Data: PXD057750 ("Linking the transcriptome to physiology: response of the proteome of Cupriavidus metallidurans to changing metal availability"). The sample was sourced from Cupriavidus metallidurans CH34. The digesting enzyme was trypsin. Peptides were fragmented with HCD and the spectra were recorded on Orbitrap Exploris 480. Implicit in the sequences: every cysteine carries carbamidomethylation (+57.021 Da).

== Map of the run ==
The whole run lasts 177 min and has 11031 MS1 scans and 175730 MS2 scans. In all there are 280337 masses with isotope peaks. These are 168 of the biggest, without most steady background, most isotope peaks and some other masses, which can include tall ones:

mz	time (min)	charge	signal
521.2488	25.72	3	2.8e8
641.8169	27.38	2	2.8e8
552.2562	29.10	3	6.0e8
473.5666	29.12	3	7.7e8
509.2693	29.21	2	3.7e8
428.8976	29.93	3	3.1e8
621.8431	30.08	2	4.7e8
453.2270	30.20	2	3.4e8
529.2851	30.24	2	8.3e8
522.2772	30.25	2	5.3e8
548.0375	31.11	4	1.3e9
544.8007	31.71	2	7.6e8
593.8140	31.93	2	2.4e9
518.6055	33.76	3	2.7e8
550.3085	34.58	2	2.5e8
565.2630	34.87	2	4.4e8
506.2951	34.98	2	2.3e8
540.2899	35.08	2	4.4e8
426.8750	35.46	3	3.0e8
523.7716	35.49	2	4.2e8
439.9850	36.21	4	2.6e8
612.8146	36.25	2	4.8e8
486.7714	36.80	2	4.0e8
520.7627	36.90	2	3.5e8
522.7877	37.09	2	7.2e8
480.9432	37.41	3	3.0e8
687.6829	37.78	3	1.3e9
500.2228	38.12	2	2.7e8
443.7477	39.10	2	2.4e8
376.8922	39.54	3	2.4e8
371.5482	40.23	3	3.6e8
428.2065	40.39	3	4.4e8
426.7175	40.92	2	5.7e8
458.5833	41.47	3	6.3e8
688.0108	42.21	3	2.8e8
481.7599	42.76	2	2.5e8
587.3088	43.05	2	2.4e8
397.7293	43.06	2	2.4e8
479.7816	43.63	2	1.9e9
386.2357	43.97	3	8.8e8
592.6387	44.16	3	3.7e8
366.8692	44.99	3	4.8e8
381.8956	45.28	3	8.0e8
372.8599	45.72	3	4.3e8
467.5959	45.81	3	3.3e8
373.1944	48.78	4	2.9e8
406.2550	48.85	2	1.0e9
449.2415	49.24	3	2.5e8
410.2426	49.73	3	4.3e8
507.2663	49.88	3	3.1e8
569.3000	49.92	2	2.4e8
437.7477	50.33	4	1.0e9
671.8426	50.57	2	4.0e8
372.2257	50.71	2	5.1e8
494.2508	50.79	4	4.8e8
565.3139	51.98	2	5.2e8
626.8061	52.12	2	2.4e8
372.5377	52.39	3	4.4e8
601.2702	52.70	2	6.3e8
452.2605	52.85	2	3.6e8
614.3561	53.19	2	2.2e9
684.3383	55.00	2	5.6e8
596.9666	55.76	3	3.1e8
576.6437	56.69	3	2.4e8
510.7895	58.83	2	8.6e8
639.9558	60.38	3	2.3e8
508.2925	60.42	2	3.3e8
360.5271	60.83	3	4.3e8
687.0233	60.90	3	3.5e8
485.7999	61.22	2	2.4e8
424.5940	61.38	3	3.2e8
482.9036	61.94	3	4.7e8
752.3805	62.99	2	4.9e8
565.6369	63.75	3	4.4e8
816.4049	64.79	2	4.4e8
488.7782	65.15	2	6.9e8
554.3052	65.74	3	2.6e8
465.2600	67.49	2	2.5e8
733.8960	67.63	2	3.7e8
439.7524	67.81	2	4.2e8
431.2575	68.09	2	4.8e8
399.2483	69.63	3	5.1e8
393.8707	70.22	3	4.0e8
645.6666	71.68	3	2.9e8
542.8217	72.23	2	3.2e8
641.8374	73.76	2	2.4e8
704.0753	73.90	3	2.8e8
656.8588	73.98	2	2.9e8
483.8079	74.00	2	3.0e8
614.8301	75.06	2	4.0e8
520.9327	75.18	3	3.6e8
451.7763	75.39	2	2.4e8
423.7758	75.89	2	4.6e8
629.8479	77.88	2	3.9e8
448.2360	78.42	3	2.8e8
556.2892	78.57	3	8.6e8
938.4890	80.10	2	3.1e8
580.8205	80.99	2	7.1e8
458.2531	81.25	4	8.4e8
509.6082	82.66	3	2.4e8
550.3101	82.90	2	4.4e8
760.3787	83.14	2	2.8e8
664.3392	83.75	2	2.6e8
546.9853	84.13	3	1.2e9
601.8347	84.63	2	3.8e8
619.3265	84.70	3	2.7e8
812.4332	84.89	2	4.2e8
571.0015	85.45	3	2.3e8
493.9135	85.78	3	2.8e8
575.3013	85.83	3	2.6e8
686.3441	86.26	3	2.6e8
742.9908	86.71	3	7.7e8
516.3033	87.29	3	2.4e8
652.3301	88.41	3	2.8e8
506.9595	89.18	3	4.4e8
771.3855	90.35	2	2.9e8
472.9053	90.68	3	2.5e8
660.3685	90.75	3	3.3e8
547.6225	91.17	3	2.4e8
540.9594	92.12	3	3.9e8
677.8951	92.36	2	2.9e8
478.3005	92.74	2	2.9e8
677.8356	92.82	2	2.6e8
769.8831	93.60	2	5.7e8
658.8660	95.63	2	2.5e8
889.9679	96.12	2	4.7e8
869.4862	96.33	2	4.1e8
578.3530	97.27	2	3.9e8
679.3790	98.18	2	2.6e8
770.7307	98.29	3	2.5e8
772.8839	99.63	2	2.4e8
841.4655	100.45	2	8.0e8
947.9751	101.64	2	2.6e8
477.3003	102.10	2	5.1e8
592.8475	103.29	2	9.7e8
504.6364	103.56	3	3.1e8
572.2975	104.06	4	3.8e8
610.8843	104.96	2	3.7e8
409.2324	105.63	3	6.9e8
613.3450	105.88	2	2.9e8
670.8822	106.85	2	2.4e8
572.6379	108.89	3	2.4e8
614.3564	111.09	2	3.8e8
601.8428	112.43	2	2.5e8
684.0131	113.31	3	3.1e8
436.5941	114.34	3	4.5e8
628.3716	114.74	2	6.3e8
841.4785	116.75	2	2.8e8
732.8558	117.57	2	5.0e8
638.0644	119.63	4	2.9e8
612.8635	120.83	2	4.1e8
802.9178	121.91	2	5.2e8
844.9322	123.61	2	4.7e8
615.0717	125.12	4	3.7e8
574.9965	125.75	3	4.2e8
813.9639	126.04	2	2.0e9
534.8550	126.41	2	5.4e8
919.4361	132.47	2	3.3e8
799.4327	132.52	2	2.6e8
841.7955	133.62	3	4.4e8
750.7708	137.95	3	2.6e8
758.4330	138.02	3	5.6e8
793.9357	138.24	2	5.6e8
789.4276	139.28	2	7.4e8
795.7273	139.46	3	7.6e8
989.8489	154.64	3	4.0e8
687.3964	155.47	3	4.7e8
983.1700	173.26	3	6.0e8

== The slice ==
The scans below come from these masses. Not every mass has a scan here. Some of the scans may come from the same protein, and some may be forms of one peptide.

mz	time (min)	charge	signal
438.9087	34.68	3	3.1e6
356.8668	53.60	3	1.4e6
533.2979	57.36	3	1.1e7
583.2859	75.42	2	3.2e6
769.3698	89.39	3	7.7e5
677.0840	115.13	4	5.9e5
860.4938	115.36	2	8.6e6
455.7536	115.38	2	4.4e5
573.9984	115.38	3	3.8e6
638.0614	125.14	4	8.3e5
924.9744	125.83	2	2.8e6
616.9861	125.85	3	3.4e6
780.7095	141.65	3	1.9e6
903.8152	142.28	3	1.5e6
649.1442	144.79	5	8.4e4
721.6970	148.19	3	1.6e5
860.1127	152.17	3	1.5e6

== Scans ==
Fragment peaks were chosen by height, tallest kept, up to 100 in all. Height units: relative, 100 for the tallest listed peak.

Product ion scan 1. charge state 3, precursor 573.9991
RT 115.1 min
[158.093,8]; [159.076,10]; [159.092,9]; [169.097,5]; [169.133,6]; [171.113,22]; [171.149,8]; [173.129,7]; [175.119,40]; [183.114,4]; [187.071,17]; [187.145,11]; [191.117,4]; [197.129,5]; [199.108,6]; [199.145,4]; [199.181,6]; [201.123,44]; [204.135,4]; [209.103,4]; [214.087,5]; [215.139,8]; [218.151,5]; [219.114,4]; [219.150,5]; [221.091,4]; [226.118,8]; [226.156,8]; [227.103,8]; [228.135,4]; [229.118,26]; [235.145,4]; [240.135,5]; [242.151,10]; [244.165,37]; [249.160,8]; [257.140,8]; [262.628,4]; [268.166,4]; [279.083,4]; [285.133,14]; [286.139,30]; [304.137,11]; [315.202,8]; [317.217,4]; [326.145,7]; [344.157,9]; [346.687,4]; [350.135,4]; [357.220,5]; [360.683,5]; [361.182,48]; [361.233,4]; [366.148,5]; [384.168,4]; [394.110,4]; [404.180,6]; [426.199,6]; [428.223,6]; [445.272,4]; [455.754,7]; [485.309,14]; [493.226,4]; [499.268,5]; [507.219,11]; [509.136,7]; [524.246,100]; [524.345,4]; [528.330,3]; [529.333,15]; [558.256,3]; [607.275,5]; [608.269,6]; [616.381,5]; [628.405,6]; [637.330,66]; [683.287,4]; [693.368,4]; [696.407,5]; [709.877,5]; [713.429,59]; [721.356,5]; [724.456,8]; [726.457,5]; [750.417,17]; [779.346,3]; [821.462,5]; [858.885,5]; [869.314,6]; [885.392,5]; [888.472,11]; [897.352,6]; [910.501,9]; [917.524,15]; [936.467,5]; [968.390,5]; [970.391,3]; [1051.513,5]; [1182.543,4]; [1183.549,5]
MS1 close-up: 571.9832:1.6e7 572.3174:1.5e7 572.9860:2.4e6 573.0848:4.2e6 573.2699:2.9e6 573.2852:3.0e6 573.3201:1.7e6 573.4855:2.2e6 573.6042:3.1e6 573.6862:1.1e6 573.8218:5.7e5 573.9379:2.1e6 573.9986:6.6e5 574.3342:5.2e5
Peak labels: 218.151 is y2, 317.217 is y3, 485.309 is y5, 910.501 is y9, 455.754 is y9++, 199.145 is b2, 201.123 is y2-NH3, 171.149 is a2, 159.092 is imm. W
Candidates:
  VVAGWLALPEAQPAVAK	90%
Looks chimeric with: AVAFM[Oxidation]MDDALLYGER (3+, m/z 573.27): 171.113 is b2, 175.119 is y1, 242.151 is b3, 361.182 is y3, 524.246 is y4, 637.330 is y5, 750.417 is y6, 897.352 is b8, 968.390 is b9, 1051.513 is y9, 1182.543 is y10

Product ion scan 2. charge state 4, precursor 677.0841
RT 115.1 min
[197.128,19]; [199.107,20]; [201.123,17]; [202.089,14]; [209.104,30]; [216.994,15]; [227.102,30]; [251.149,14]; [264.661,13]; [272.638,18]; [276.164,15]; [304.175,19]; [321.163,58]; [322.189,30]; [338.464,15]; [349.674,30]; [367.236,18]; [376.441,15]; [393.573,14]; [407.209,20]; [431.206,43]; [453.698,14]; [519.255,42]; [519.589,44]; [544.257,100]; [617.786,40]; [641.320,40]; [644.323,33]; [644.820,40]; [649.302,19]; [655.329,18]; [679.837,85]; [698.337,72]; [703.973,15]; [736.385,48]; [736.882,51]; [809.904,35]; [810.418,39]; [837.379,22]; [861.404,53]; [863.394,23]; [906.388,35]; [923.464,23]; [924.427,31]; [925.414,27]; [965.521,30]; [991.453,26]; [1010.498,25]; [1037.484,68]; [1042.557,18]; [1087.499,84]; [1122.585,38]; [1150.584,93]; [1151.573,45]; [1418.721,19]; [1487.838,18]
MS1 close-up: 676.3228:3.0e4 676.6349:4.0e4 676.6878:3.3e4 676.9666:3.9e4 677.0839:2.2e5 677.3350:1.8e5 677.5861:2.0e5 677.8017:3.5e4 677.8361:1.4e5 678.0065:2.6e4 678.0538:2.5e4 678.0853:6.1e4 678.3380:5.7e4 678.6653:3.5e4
Peak labels: 276.164 is y2, 407.209 is y3, 544.257 is y4, 272.638 is y4++, 641.320 is y5, 321.163 is y5++, 698.337 is y6, 349.674 is y6++, 861.404 is y7, 431.206 is y7++, 1087.499 is y9, 617.786 is y10++, 837.379 is b7, 1037.484 is b9, 519.255 is b9++, 1150.584 is b10, 644.323 is b11++, 679.837 is b12++, 736.385 is b13++, 809.904 is b14++, 906.388 is b8-H2O, 453.698 is b8-H2O++, 1122.585 is a10, 199.107 is PE-CO internal, 201.123 is SL internal, 209.104 is HA internal, 227.102 is PE internal, 251.149 is IH internal, 322.189 is IHA internal, 644.820 is b11++ 13C, 736.882 is b13++ 13C
Candidates:
  RYAESTESLIHALFPEYGPHMTR	99%

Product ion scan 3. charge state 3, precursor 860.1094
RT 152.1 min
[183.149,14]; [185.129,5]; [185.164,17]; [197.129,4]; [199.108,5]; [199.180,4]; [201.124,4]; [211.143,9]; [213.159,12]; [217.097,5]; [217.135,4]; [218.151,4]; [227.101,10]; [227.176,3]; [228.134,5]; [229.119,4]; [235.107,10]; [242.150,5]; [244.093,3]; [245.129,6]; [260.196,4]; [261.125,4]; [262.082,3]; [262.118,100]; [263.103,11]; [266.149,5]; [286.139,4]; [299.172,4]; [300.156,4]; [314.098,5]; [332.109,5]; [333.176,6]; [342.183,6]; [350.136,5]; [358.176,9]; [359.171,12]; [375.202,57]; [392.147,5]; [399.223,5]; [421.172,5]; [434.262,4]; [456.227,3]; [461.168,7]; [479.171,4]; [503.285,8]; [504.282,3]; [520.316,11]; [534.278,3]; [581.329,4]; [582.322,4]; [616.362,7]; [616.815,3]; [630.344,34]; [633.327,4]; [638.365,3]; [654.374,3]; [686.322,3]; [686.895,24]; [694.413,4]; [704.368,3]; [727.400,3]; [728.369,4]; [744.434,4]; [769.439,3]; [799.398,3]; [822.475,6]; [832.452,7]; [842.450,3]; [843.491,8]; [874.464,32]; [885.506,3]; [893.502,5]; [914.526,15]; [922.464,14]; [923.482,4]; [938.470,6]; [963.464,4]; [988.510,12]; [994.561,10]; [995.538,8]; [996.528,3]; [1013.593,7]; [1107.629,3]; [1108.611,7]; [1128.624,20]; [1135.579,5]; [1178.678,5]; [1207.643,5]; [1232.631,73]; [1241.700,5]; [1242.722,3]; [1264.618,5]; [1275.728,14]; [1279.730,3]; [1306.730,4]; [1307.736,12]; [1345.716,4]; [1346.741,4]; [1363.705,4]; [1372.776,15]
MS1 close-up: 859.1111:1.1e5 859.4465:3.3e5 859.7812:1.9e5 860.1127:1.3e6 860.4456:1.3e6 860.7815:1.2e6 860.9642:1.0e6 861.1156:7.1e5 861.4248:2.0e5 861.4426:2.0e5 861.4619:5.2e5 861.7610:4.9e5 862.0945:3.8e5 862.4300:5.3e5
Peak labels: 260.196 is y2, 434.262 is y4, 581.329 is y5, 694.413 is y6, 822.475 is y7, 893.502 is y8, 994.561 is y9, 1107.629 is y10, 1178.678 is y11, 1275.728 is y12, 638.365 is y12++, 1372.776 is y13, 686.895 is y13++, 213.159 is b2, 399.223 is b4, 633.327 is b6, 704.368 is b7, 963.464 is b9, 185.164 is a2
Candidates:
  VLADYAAQMENPPALTAQLFSSLK	99%
Looks chimeric with: FNLIPFNPFPESGLK (2+, m/z 860.46): 262.118 is b2, 375.202 is b3, 630.344 is y6, 874.464 is y8, 988.510 is y9, 1135.579 is y10, 1232.631 is y11, 1345.716 is y12

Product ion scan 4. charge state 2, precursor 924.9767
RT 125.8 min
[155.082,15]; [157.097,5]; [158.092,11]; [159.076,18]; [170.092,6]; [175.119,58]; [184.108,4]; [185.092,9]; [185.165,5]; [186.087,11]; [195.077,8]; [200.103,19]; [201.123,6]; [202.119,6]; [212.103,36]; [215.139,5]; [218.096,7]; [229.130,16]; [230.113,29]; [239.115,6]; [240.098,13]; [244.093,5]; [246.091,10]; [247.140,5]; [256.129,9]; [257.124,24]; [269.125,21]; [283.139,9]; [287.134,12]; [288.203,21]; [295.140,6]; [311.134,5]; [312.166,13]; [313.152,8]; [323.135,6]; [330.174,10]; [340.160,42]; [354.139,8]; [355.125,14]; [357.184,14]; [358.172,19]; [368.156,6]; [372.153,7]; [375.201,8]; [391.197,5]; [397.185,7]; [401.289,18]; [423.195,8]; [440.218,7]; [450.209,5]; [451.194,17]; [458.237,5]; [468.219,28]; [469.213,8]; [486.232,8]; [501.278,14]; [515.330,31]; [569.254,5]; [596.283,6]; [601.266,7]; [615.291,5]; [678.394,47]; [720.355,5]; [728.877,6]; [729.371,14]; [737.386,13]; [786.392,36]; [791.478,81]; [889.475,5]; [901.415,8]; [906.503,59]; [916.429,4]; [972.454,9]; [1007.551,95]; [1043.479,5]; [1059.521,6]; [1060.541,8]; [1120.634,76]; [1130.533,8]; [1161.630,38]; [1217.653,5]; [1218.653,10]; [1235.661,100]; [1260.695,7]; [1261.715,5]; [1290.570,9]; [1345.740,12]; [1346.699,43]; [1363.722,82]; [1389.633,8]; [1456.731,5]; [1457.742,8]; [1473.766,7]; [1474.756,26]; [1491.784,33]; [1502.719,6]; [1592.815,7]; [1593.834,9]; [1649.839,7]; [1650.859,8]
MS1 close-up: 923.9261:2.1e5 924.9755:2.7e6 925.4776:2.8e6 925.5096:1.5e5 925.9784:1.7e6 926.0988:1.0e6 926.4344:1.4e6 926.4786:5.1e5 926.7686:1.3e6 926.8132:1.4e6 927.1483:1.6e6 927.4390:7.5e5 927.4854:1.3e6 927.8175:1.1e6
Peak labels: 175.119 is y1, 288.203 is y2, 401.289 is y3, 515.330 is y4, 678.394 is y5, 791.478 is y6, 906.503 is y7, 1007.551 is y8, 1120.634 is y9, 1235.661 is y10, 1363.722 is y11, 1491.784 is y12, 1592.815 is y13, 1649.839 is y14, 200.103 is b3, 257.124 is b4, 358.172 is b5, 486.232 is b6, 158.092 is y1-NH3, 889.475 is y7-NH3, 1217.653 is y10-H2O, 1346.699 is y11-NH3, 1473.766 is y12-H2O, 1474.756 is y12-NH3, 737.386 is y12-H2O++, 239.115 is b4-H2O, 340.160 is b5-H2O, 468.219 is b6-H2O, 596.283 is b7-H2O, 229.130 is a4, 330.174 is a5, 458.237 is a6, 159.076 is GT internal, 202.119 is TQ-CO internal, 212.103 is TQ-H2O internal, 215.139 is LT internal, 230.113 is TQ internal, 244.093 is QD internal, 269.125 is GTQ-H2O internal, 287.134 is GTQ internal, 372.153 is QQD internal, 391.197 is LYN internal
Candidates:
  GAAGTQQDLTDLYNLIR	99%

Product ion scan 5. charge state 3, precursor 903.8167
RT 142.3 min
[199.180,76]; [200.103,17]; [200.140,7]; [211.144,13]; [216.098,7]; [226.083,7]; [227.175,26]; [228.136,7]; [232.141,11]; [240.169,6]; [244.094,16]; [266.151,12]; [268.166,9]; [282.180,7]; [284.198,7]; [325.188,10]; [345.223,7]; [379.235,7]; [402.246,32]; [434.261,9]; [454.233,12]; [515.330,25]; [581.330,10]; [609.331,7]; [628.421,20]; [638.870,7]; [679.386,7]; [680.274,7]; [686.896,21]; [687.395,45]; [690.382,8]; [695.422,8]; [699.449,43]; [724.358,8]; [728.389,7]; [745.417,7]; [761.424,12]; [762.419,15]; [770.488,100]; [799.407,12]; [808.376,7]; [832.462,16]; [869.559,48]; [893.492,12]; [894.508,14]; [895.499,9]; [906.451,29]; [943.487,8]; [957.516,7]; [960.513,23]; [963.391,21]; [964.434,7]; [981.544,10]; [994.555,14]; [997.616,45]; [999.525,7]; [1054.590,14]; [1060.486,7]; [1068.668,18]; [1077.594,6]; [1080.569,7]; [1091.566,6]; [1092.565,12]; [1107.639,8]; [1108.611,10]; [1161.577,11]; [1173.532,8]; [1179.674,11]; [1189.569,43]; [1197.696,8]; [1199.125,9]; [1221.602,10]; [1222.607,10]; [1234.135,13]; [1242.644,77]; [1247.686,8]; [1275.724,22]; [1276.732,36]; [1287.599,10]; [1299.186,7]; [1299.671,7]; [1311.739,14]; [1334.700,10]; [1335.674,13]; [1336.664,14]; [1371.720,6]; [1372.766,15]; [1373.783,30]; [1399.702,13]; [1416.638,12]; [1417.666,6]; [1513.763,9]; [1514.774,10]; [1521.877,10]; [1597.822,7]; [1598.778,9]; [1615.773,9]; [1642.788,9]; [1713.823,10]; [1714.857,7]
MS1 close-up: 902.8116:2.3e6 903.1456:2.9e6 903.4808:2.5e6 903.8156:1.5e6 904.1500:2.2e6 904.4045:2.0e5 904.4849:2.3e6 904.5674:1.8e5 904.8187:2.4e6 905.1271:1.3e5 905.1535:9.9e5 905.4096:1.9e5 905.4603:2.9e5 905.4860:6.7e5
Peak labels: 434.261 is y4, 581.330 is y5, 994.555 is y9, 1107.639 is y10, 1275.724 is y12, 1372.766 is y13, 686.896 is y13++, 690.382 is b6, 761.424 is b7, 832.462 is b8, 960.513 is b9, 1091.566 is b10, 211.144 is b2-NH3, 943.487 is b9-NH3, 687.395 is y13++ 13C, 1092.565 is b10 13C, 1276.732 is y12 13C
Candidates:
  KVLADYAAQMENPPALTAQLFSSLK via the M+3 peak	90%

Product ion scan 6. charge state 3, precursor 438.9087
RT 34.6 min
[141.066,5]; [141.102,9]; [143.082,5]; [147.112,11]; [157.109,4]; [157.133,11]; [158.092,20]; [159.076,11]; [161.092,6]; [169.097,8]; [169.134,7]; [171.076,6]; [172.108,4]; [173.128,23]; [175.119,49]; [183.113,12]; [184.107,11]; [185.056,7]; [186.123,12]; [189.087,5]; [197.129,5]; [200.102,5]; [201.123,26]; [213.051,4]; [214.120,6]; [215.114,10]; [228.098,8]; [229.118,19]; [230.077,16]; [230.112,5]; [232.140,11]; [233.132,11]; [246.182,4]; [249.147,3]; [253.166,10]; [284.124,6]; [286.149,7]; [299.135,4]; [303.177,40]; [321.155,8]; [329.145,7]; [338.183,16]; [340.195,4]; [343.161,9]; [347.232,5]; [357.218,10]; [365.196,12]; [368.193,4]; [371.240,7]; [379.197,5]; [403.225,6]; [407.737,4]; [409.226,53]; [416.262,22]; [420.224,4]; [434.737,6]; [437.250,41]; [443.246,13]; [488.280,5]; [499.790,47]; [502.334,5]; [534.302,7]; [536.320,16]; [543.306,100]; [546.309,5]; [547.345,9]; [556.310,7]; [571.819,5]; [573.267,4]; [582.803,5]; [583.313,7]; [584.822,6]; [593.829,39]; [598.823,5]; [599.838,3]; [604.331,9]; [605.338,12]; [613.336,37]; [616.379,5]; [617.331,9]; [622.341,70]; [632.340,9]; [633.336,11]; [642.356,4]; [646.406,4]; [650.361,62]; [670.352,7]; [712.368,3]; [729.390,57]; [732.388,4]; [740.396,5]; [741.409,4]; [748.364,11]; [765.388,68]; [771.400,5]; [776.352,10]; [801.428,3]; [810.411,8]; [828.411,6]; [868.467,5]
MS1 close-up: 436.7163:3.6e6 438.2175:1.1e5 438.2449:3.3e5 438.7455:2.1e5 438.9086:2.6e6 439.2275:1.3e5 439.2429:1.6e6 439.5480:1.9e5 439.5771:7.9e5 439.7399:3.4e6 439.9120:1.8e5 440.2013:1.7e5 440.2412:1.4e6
Peak labels: 175.119 is y1, 232.140 is y2, 303.177 is y3, 416.262 is y4, 632.340 is y6, 729.390 is y7, 365.196 is y7++, 443.246 is y8++, 499.790 is y9++, 543.306 is y10++, 593.829 is y11++, 622.341 is y12++, 230.112 is b3, 157.109 is y1-H2O, 158.092 is y1-NH3, 215.114 is y2-NH3, 286.149 is y3-NH3, 712.368 is y7-NH3, 868.467 is y8-NH3, 434.737 is y8-NH3++, 534.302 is y10-H2O++, 584.822 is y11-H2O++, 613.336 is y12-H2O++, 299.135 is b4-H2O, 141.066 is GT-H2O internal, 159.076 is GT internal, 161.092 is TS-CO internal, 171.076 is TS-H2O internal, 173.128 is SL-CO internal, 183.113 is SL-H2O internal, 189.087 is TS internal, 201.123 is SL internal
Candidates:
  AGTSLRPSEIAGR	99%

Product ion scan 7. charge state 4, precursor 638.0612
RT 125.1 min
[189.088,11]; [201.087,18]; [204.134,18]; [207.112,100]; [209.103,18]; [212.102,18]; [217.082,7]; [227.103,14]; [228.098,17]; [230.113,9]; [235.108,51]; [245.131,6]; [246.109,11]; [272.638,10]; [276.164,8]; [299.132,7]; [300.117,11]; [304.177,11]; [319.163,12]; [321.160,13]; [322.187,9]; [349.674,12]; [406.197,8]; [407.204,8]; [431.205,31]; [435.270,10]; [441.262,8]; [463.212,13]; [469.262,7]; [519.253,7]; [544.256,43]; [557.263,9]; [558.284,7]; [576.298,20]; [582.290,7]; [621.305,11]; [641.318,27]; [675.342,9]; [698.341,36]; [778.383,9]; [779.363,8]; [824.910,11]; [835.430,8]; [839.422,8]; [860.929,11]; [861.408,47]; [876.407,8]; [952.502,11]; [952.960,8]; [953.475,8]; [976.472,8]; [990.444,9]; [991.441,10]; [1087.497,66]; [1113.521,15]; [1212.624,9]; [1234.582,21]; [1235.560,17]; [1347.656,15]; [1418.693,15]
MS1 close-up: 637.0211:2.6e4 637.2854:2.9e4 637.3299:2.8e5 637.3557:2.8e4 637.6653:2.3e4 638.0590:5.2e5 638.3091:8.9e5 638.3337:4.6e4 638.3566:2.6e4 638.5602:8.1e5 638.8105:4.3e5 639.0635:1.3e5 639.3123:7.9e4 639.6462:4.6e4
Compared with scan 2, the neutral mass is about 156.09 Da lighter. Shared peaks include that scan's y4++, y5, y5++, y6, y6++, y7, y7++ and y9.
Peak labels: 276.164 is y2, 407.204 is y3, 544.256 is y4, 272.638 is y4++, 641.318 is y5, 321.160 is y5++, 698.341 is y6, 349.674 is y6++, 861.408 is y7, 431.205 is y7++, 990.444 is y8, 1087.497 is y9, 1234.582 is y10, 1347.656 is y11, 1418.693 is y12, 778.383 is y13++, 519.253 is y13+++, 235.108 is b2, 976.472 is b9-H2O, 1113.521 is b10-H2O, 557.263 is b10-H2O++, 207.112 is a2, 189.088 is ST internal, 201.087 is AE internal, 209.103 is HA internal, 217.082 is ES internal, 227.103 is PE internal, 322.187 is IHA internal, 435.270 is LIHA internal, 991.441 is y8 13C
Candidates:
  YAESTESLIHALFPEYGPHMTR	99%

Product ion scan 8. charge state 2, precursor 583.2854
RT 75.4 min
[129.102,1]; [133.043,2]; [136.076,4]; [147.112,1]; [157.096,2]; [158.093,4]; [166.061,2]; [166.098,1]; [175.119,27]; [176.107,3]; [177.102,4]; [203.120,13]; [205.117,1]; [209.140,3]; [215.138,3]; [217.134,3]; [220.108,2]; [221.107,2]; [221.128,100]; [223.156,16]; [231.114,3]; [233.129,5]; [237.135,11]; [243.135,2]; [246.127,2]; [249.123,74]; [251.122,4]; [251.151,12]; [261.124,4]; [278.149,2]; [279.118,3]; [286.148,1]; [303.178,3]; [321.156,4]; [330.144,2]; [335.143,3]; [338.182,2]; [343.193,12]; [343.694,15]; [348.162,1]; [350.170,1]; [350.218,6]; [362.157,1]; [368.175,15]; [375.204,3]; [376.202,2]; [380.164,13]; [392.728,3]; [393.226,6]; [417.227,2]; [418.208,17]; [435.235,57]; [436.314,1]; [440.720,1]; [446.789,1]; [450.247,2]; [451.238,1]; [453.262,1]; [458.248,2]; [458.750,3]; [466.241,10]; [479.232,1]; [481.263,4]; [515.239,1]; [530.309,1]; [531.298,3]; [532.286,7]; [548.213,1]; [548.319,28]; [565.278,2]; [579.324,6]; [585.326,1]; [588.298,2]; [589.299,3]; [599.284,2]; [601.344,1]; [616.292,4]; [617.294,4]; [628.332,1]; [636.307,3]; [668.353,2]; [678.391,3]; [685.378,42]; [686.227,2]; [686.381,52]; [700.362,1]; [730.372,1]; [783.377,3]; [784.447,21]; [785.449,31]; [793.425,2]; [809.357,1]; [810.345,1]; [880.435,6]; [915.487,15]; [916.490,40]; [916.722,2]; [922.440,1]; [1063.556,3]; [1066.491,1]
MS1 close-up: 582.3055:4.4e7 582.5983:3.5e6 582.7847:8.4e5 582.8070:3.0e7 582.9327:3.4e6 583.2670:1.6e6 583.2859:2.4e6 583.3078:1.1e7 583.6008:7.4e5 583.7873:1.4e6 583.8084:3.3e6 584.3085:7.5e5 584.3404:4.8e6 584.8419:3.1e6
Peak labels: 175.119 is y1, 303.178 is y3, 450.247 is y4, 565.278 is y5, 636.307 is y6, 783.377 is y7, 880.435 is y8, 440.720 is y8++, 1066.491 is y10, 157.096 is b2, 158.093 is y1-NH3, 286.148 is y3-NH3, 129.102 is a2
Candidates:
  VGEPFADFAGR	90%

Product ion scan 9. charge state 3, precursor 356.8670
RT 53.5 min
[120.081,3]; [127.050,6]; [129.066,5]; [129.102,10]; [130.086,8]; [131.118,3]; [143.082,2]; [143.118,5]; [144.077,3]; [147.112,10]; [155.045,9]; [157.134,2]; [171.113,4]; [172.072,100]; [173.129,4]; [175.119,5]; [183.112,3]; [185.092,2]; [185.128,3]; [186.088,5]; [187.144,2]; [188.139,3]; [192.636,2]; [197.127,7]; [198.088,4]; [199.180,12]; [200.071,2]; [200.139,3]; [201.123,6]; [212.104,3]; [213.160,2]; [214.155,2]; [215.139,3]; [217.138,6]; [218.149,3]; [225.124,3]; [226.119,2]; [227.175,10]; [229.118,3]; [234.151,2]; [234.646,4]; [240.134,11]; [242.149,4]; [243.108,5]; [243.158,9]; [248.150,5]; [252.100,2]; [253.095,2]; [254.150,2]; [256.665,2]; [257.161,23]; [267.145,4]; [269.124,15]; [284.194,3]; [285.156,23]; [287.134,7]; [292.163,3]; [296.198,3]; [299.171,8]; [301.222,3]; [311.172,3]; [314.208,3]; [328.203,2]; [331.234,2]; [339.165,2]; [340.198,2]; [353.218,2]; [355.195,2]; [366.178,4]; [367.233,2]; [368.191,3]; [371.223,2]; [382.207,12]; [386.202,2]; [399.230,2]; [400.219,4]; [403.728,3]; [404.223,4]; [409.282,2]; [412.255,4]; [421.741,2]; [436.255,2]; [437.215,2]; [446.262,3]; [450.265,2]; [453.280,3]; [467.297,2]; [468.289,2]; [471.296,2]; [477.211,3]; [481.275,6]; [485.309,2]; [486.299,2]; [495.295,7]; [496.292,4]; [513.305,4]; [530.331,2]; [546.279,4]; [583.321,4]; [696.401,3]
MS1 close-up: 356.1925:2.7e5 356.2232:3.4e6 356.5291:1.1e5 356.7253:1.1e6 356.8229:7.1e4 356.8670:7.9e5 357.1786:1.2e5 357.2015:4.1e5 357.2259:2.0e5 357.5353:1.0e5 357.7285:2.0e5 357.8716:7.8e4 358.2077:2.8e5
Peak labels: 147.112 is y1, 218.149 is y2, 331.234 is y3, 446.262 is y4, 583.321 is y5, 292.163 is y5++, 696.401 is y6, 129.102 is y1-H2O, 130.086 is y1-NH3, 200.139 is y2-H2O, 201.123 is y2-NH3, 314.208 is y3-NH3, 403.728 is y7-H2O++, 404.223 is y7-NH3++, 217.138 is a2
Candidates:
  MLQLHDLAK	90%

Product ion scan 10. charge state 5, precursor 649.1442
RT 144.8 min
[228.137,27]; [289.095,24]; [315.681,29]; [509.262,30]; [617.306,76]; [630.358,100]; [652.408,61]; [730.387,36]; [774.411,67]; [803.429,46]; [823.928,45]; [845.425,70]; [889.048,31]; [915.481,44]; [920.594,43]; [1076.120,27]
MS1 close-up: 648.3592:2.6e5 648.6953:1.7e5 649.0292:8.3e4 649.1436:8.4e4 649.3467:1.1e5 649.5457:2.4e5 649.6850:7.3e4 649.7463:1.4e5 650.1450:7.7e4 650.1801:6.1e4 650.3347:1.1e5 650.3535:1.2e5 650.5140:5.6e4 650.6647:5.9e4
Peak labels: 920.594 is y8, 652.408 is y12++, 617.306 is b5, 730.387 is b6, 845.425 is b7
Candidates:
  RPFTDLDCQMVEWFLPTGKPIHVLLTK	60%
  none of these	40%

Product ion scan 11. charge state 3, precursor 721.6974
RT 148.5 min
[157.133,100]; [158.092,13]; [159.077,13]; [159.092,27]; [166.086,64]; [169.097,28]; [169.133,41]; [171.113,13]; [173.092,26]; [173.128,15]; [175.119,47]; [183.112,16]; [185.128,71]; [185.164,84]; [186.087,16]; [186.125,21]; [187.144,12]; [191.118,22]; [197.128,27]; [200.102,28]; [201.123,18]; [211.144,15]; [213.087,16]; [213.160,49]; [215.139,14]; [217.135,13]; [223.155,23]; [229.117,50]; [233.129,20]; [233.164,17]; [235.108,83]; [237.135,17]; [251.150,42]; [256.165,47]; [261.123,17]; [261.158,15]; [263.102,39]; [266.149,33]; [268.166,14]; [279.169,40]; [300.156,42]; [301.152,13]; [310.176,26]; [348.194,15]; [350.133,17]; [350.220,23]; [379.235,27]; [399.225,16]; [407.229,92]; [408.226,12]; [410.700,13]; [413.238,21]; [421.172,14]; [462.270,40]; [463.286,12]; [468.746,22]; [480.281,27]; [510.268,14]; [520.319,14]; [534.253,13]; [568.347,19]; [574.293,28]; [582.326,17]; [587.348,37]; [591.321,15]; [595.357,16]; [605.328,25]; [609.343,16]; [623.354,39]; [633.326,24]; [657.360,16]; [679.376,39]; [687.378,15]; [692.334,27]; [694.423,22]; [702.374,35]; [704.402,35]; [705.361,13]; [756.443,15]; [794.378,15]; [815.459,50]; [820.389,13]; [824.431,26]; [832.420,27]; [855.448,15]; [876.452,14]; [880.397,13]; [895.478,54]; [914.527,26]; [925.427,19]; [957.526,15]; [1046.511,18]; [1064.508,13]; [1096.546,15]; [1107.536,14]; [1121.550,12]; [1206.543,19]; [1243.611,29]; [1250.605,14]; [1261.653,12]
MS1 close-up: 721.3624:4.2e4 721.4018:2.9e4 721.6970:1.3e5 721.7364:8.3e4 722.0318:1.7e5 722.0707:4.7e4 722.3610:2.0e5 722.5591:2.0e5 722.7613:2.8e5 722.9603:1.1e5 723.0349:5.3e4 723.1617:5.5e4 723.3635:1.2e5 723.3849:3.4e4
Compared with scan 3, the neutral mass is about 415.24 Da lighter. Recurring here: that scan's b2, b4 and b6. Moved by the same mass: that scan's y6 to 279.169 (y2 here), y7 to 407.229 (y3 here).
Peak labels: 166.086 is y1, 279.169 is y2, 407.229 is y3, 213.160 is b2, 399.225 is b4, 633.326 is b6, 832.420 is b8, 1206.543 is b11, 261.158 is y2-H2O, 185.164 is a2, 605.328 is a6
Candidates:
  VLADYAAQMENPPALTAQLF	90%

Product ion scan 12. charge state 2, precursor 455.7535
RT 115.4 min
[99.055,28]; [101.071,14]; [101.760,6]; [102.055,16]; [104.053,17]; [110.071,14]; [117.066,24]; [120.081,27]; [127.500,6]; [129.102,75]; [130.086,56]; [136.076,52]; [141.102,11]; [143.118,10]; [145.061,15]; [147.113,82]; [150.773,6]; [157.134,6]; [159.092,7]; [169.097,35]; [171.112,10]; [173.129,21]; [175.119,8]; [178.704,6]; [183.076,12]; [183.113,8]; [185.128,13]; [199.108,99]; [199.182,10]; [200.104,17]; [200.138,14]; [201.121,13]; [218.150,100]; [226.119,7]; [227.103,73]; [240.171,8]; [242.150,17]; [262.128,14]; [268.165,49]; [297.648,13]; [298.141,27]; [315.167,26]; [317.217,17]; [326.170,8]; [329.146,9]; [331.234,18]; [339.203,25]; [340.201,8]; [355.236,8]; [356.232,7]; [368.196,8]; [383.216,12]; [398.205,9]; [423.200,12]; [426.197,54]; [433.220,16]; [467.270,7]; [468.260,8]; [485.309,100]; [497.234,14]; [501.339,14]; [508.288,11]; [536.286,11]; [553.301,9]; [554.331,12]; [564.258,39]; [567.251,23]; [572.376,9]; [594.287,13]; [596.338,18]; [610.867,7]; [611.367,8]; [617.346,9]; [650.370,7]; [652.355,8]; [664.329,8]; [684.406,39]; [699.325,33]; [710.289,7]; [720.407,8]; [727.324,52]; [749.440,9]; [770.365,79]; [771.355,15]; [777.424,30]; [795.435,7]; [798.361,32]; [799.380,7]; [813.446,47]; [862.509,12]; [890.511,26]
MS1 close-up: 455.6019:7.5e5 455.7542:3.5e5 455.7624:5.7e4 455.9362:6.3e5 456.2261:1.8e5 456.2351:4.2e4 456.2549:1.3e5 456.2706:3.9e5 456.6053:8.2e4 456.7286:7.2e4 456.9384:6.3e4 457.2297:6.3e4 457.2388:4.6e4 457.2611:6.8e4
Against scan 1, this peptide measures about 809.48 Da lighter. The two peak together, so the shorter may have broken off the longer in the ion source. Recurring here: scan 1's y2, y3 and y5.
Peak labels: 147.113 is y1, 218.150 is y2, 317.217 is y3, 485.309 is y5, 684.406 is y7, 813.446 is y8, 227.103 is b2, 298.141 is b3, 426.197 is b4, 594.287 is b6, 129.102 is y1-H2O, 130.086 is y1-NH3, 200.138 is y2-H2O, 201.121 is y2-NH3, 596.338 is y6-NH3, 795.435 is y8-H2O, 199.108 is a2, 398.205 is a4, 242.150 is AVA internal, 268.165 is PAV internal, 329.146 is EAQ internal, 339.203 is PAVA internal, 101.071 is imm. Q, 102.055 is imm. E
Candidates:
  PEAQPAVAK	99%

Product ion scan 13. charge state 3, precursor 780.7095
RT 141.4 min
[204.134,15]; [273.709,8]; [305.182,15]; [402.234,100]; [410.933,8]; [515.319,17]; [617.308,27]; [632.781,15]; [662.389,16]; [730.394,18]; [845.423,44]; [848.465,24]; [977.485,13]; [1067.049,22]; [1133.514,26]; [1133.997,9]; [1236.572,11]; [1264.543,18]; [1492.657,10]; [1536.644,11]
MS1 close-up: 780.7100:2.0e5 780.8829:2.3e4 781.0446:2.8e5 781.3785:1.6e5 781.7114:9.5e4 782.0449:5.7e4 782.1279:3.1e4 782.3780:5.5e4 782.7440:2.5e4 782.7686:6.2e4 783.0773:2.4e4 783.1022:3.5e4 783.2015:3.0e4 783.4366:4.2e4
Peak labels: 204.134 is y2, 305.182 is y3, 402.234 is y4, 515.319 is y5, 662.389 is y6, 848.465 is y7, 617.308 is b5, 730.394 is b6, 845.423 is b7, 1133.514 is b9, 1264.543 is b10, 632.781 is b10++, 1492.657 is b12
Candidates:
  RPFTDLDCQMVEWFLPTGK	99%

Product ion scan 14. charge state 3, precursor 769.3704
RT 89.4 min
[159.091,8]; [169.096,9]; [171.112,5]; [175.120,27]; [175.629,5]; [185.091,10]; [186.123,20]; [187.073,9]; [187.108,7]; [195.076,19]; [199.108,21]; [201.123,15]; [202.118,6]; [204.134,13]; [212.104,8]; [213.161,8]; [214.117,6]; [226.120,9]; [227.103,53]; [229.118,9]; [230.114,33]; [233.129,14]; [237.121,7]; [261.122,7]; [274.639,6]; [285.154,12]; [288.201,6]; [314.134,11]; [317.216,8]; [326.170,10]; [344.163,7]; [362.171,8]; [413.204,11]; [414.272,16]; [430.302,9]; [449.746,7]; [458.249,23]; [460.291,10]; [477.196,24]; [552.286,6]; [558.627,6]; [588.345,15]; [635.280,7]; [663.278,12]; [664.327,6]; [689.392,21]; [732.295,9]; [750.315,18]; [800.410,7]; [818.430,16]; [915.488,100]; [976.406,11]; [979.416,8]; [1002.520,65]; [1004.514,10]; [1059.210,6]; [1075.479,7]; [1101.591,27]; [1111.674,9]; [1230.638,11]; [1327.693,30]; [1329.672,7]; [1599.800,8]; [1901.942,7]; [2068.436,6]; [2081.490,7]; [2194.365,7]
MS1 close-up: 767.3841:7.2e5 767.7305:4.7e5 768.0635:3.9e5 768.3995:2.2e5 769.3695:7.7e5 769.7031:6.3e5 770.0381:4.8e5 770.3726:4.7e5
Peak labels: 175.120 is y1, 288.201 is y2, 460.291 is y4, 588.345 is y5, 689.392 is y6, 818.430 is y7, 915.488 is y8, 458.249 is y8++, 1002.520 is y9, 1101.591 is y10, 1230.638 is y11, 1327.693 is y12, 230.114 is b2, 979.416 is b8, 186.123 is y3-H2O++, 212.104 is b2-H2O, 202.118 is a2, 169.096 is VS-H2O internal, 185.091 is SP internal, 187.108 is VS internal, 199.108 is PE-CO internal, 201.123 is EV-CO internal, 226.120 is QP internal, 227.103 is PE internal, 229.118 is EV internal, 233.129 is PY-CO internal, 261.122 is PY internal, 314.134 is SPE internal, 326.170 is PEV internal, 344.163 is PYT-H2O internal, 362.171 is PYT internal, 413.204 is SPEV internal, 477.196 is PYTD internal, 663.278 is PYTDW internal, 750.315 is PYTDWS internal, 159.091 is imm. W
Candidates:
  TQPYTDWSPEVSPETQATLR	99%

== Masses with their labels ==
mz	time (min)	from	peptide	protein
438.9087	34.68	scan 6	AGTSLRPSEIAGR	3-deoxy-D-manno-oct-2-ulosonic acid (Kdo) hydroxylase (Q1LS33)
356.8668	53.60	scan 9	MLQLHDLAK	3-deoxy-D-manno-oct-2-ulosonic acid (Kdo) hydroxylase (Q1LS33)
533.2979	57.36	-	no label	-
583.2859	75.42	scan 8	VGEPFADFAGR	3-deoxy-D-manno-oct-2-ulosonic acid (Kdo) hydroxylase (Q1LS33)
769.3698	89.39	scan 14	TQPYTDWSPEVSPETQATLR	3-deoxy-D-manno-oct-2-ulosonic acid (Kdo) hydroxylase (Q1LS33)
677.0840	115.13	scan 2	RYAESTESLIHALFPEYGPHMTR	3-deoxy-D-manno-oct-2-ulosonic acid (Kdo) hydroxylase (Q1LS33)
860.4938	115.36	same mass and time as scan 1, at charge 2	VVAGWLALPEAQPAVAK	engB
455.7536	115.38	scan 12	PEAQPAVAK	engB
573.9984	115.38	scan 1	VVAGWLALPEAQPAVAK	engB
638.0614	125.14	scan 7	YAESTESLIHALFPEYGPHMTR	3-deoxy-D-manno-oct-2-ulosonic acid (Kdo) hydroxylase (Q1LS33)
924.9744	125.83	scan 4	GAAGTQQDLTDLYNLIR	3-deoxy-D-manno-oct-2-ulosonic acid (Kdo) hydroxylase (Q1LS33)
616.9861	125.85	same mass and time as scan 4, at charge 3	GAAGTQQDLTDLYNLIR	3-deoxy-D-manno-oct-2-ulosonic acid (Kdo) hydroxylase (Q1LS33)
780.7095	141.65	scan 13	RPFTDLDCQMVEWFLPTGK	engB
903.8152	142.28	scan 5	KVLADYAAQMENPPALTAQLFSSLK via the M+3 peak	engB
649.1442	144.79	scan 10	RPFTDLDCQMVEWFLPTGKPIHVLLTK (uncertain)	engB, if the peptide is right
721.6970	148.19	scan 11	VLADYAAQMENPPALTAQLF	engB
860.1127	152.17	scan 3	VLADYAAQMENPPALTAQLFSSLK	engB

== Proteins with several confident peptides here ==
- Scans 1, 3, 5, 11, 12 and 13: 6 peptides of Probable GTP-binding protein EngB (engB, Q1LI69). These scans cover residues 124-142, 168-192 and 202-218 of its 227 residues. Scan 10 may belong here too.
- Scans 2, 4, 6, 7, 8, 9 and 14: 7 peptides of 3-deoxy-D-manno-oct-2-ulosonic acid (Kdo) hydroxylase (Rmet_0157, Q1LS33). These scans cover residues 10-29, 78-130, 173-183 and 216-224 of its 297 residues.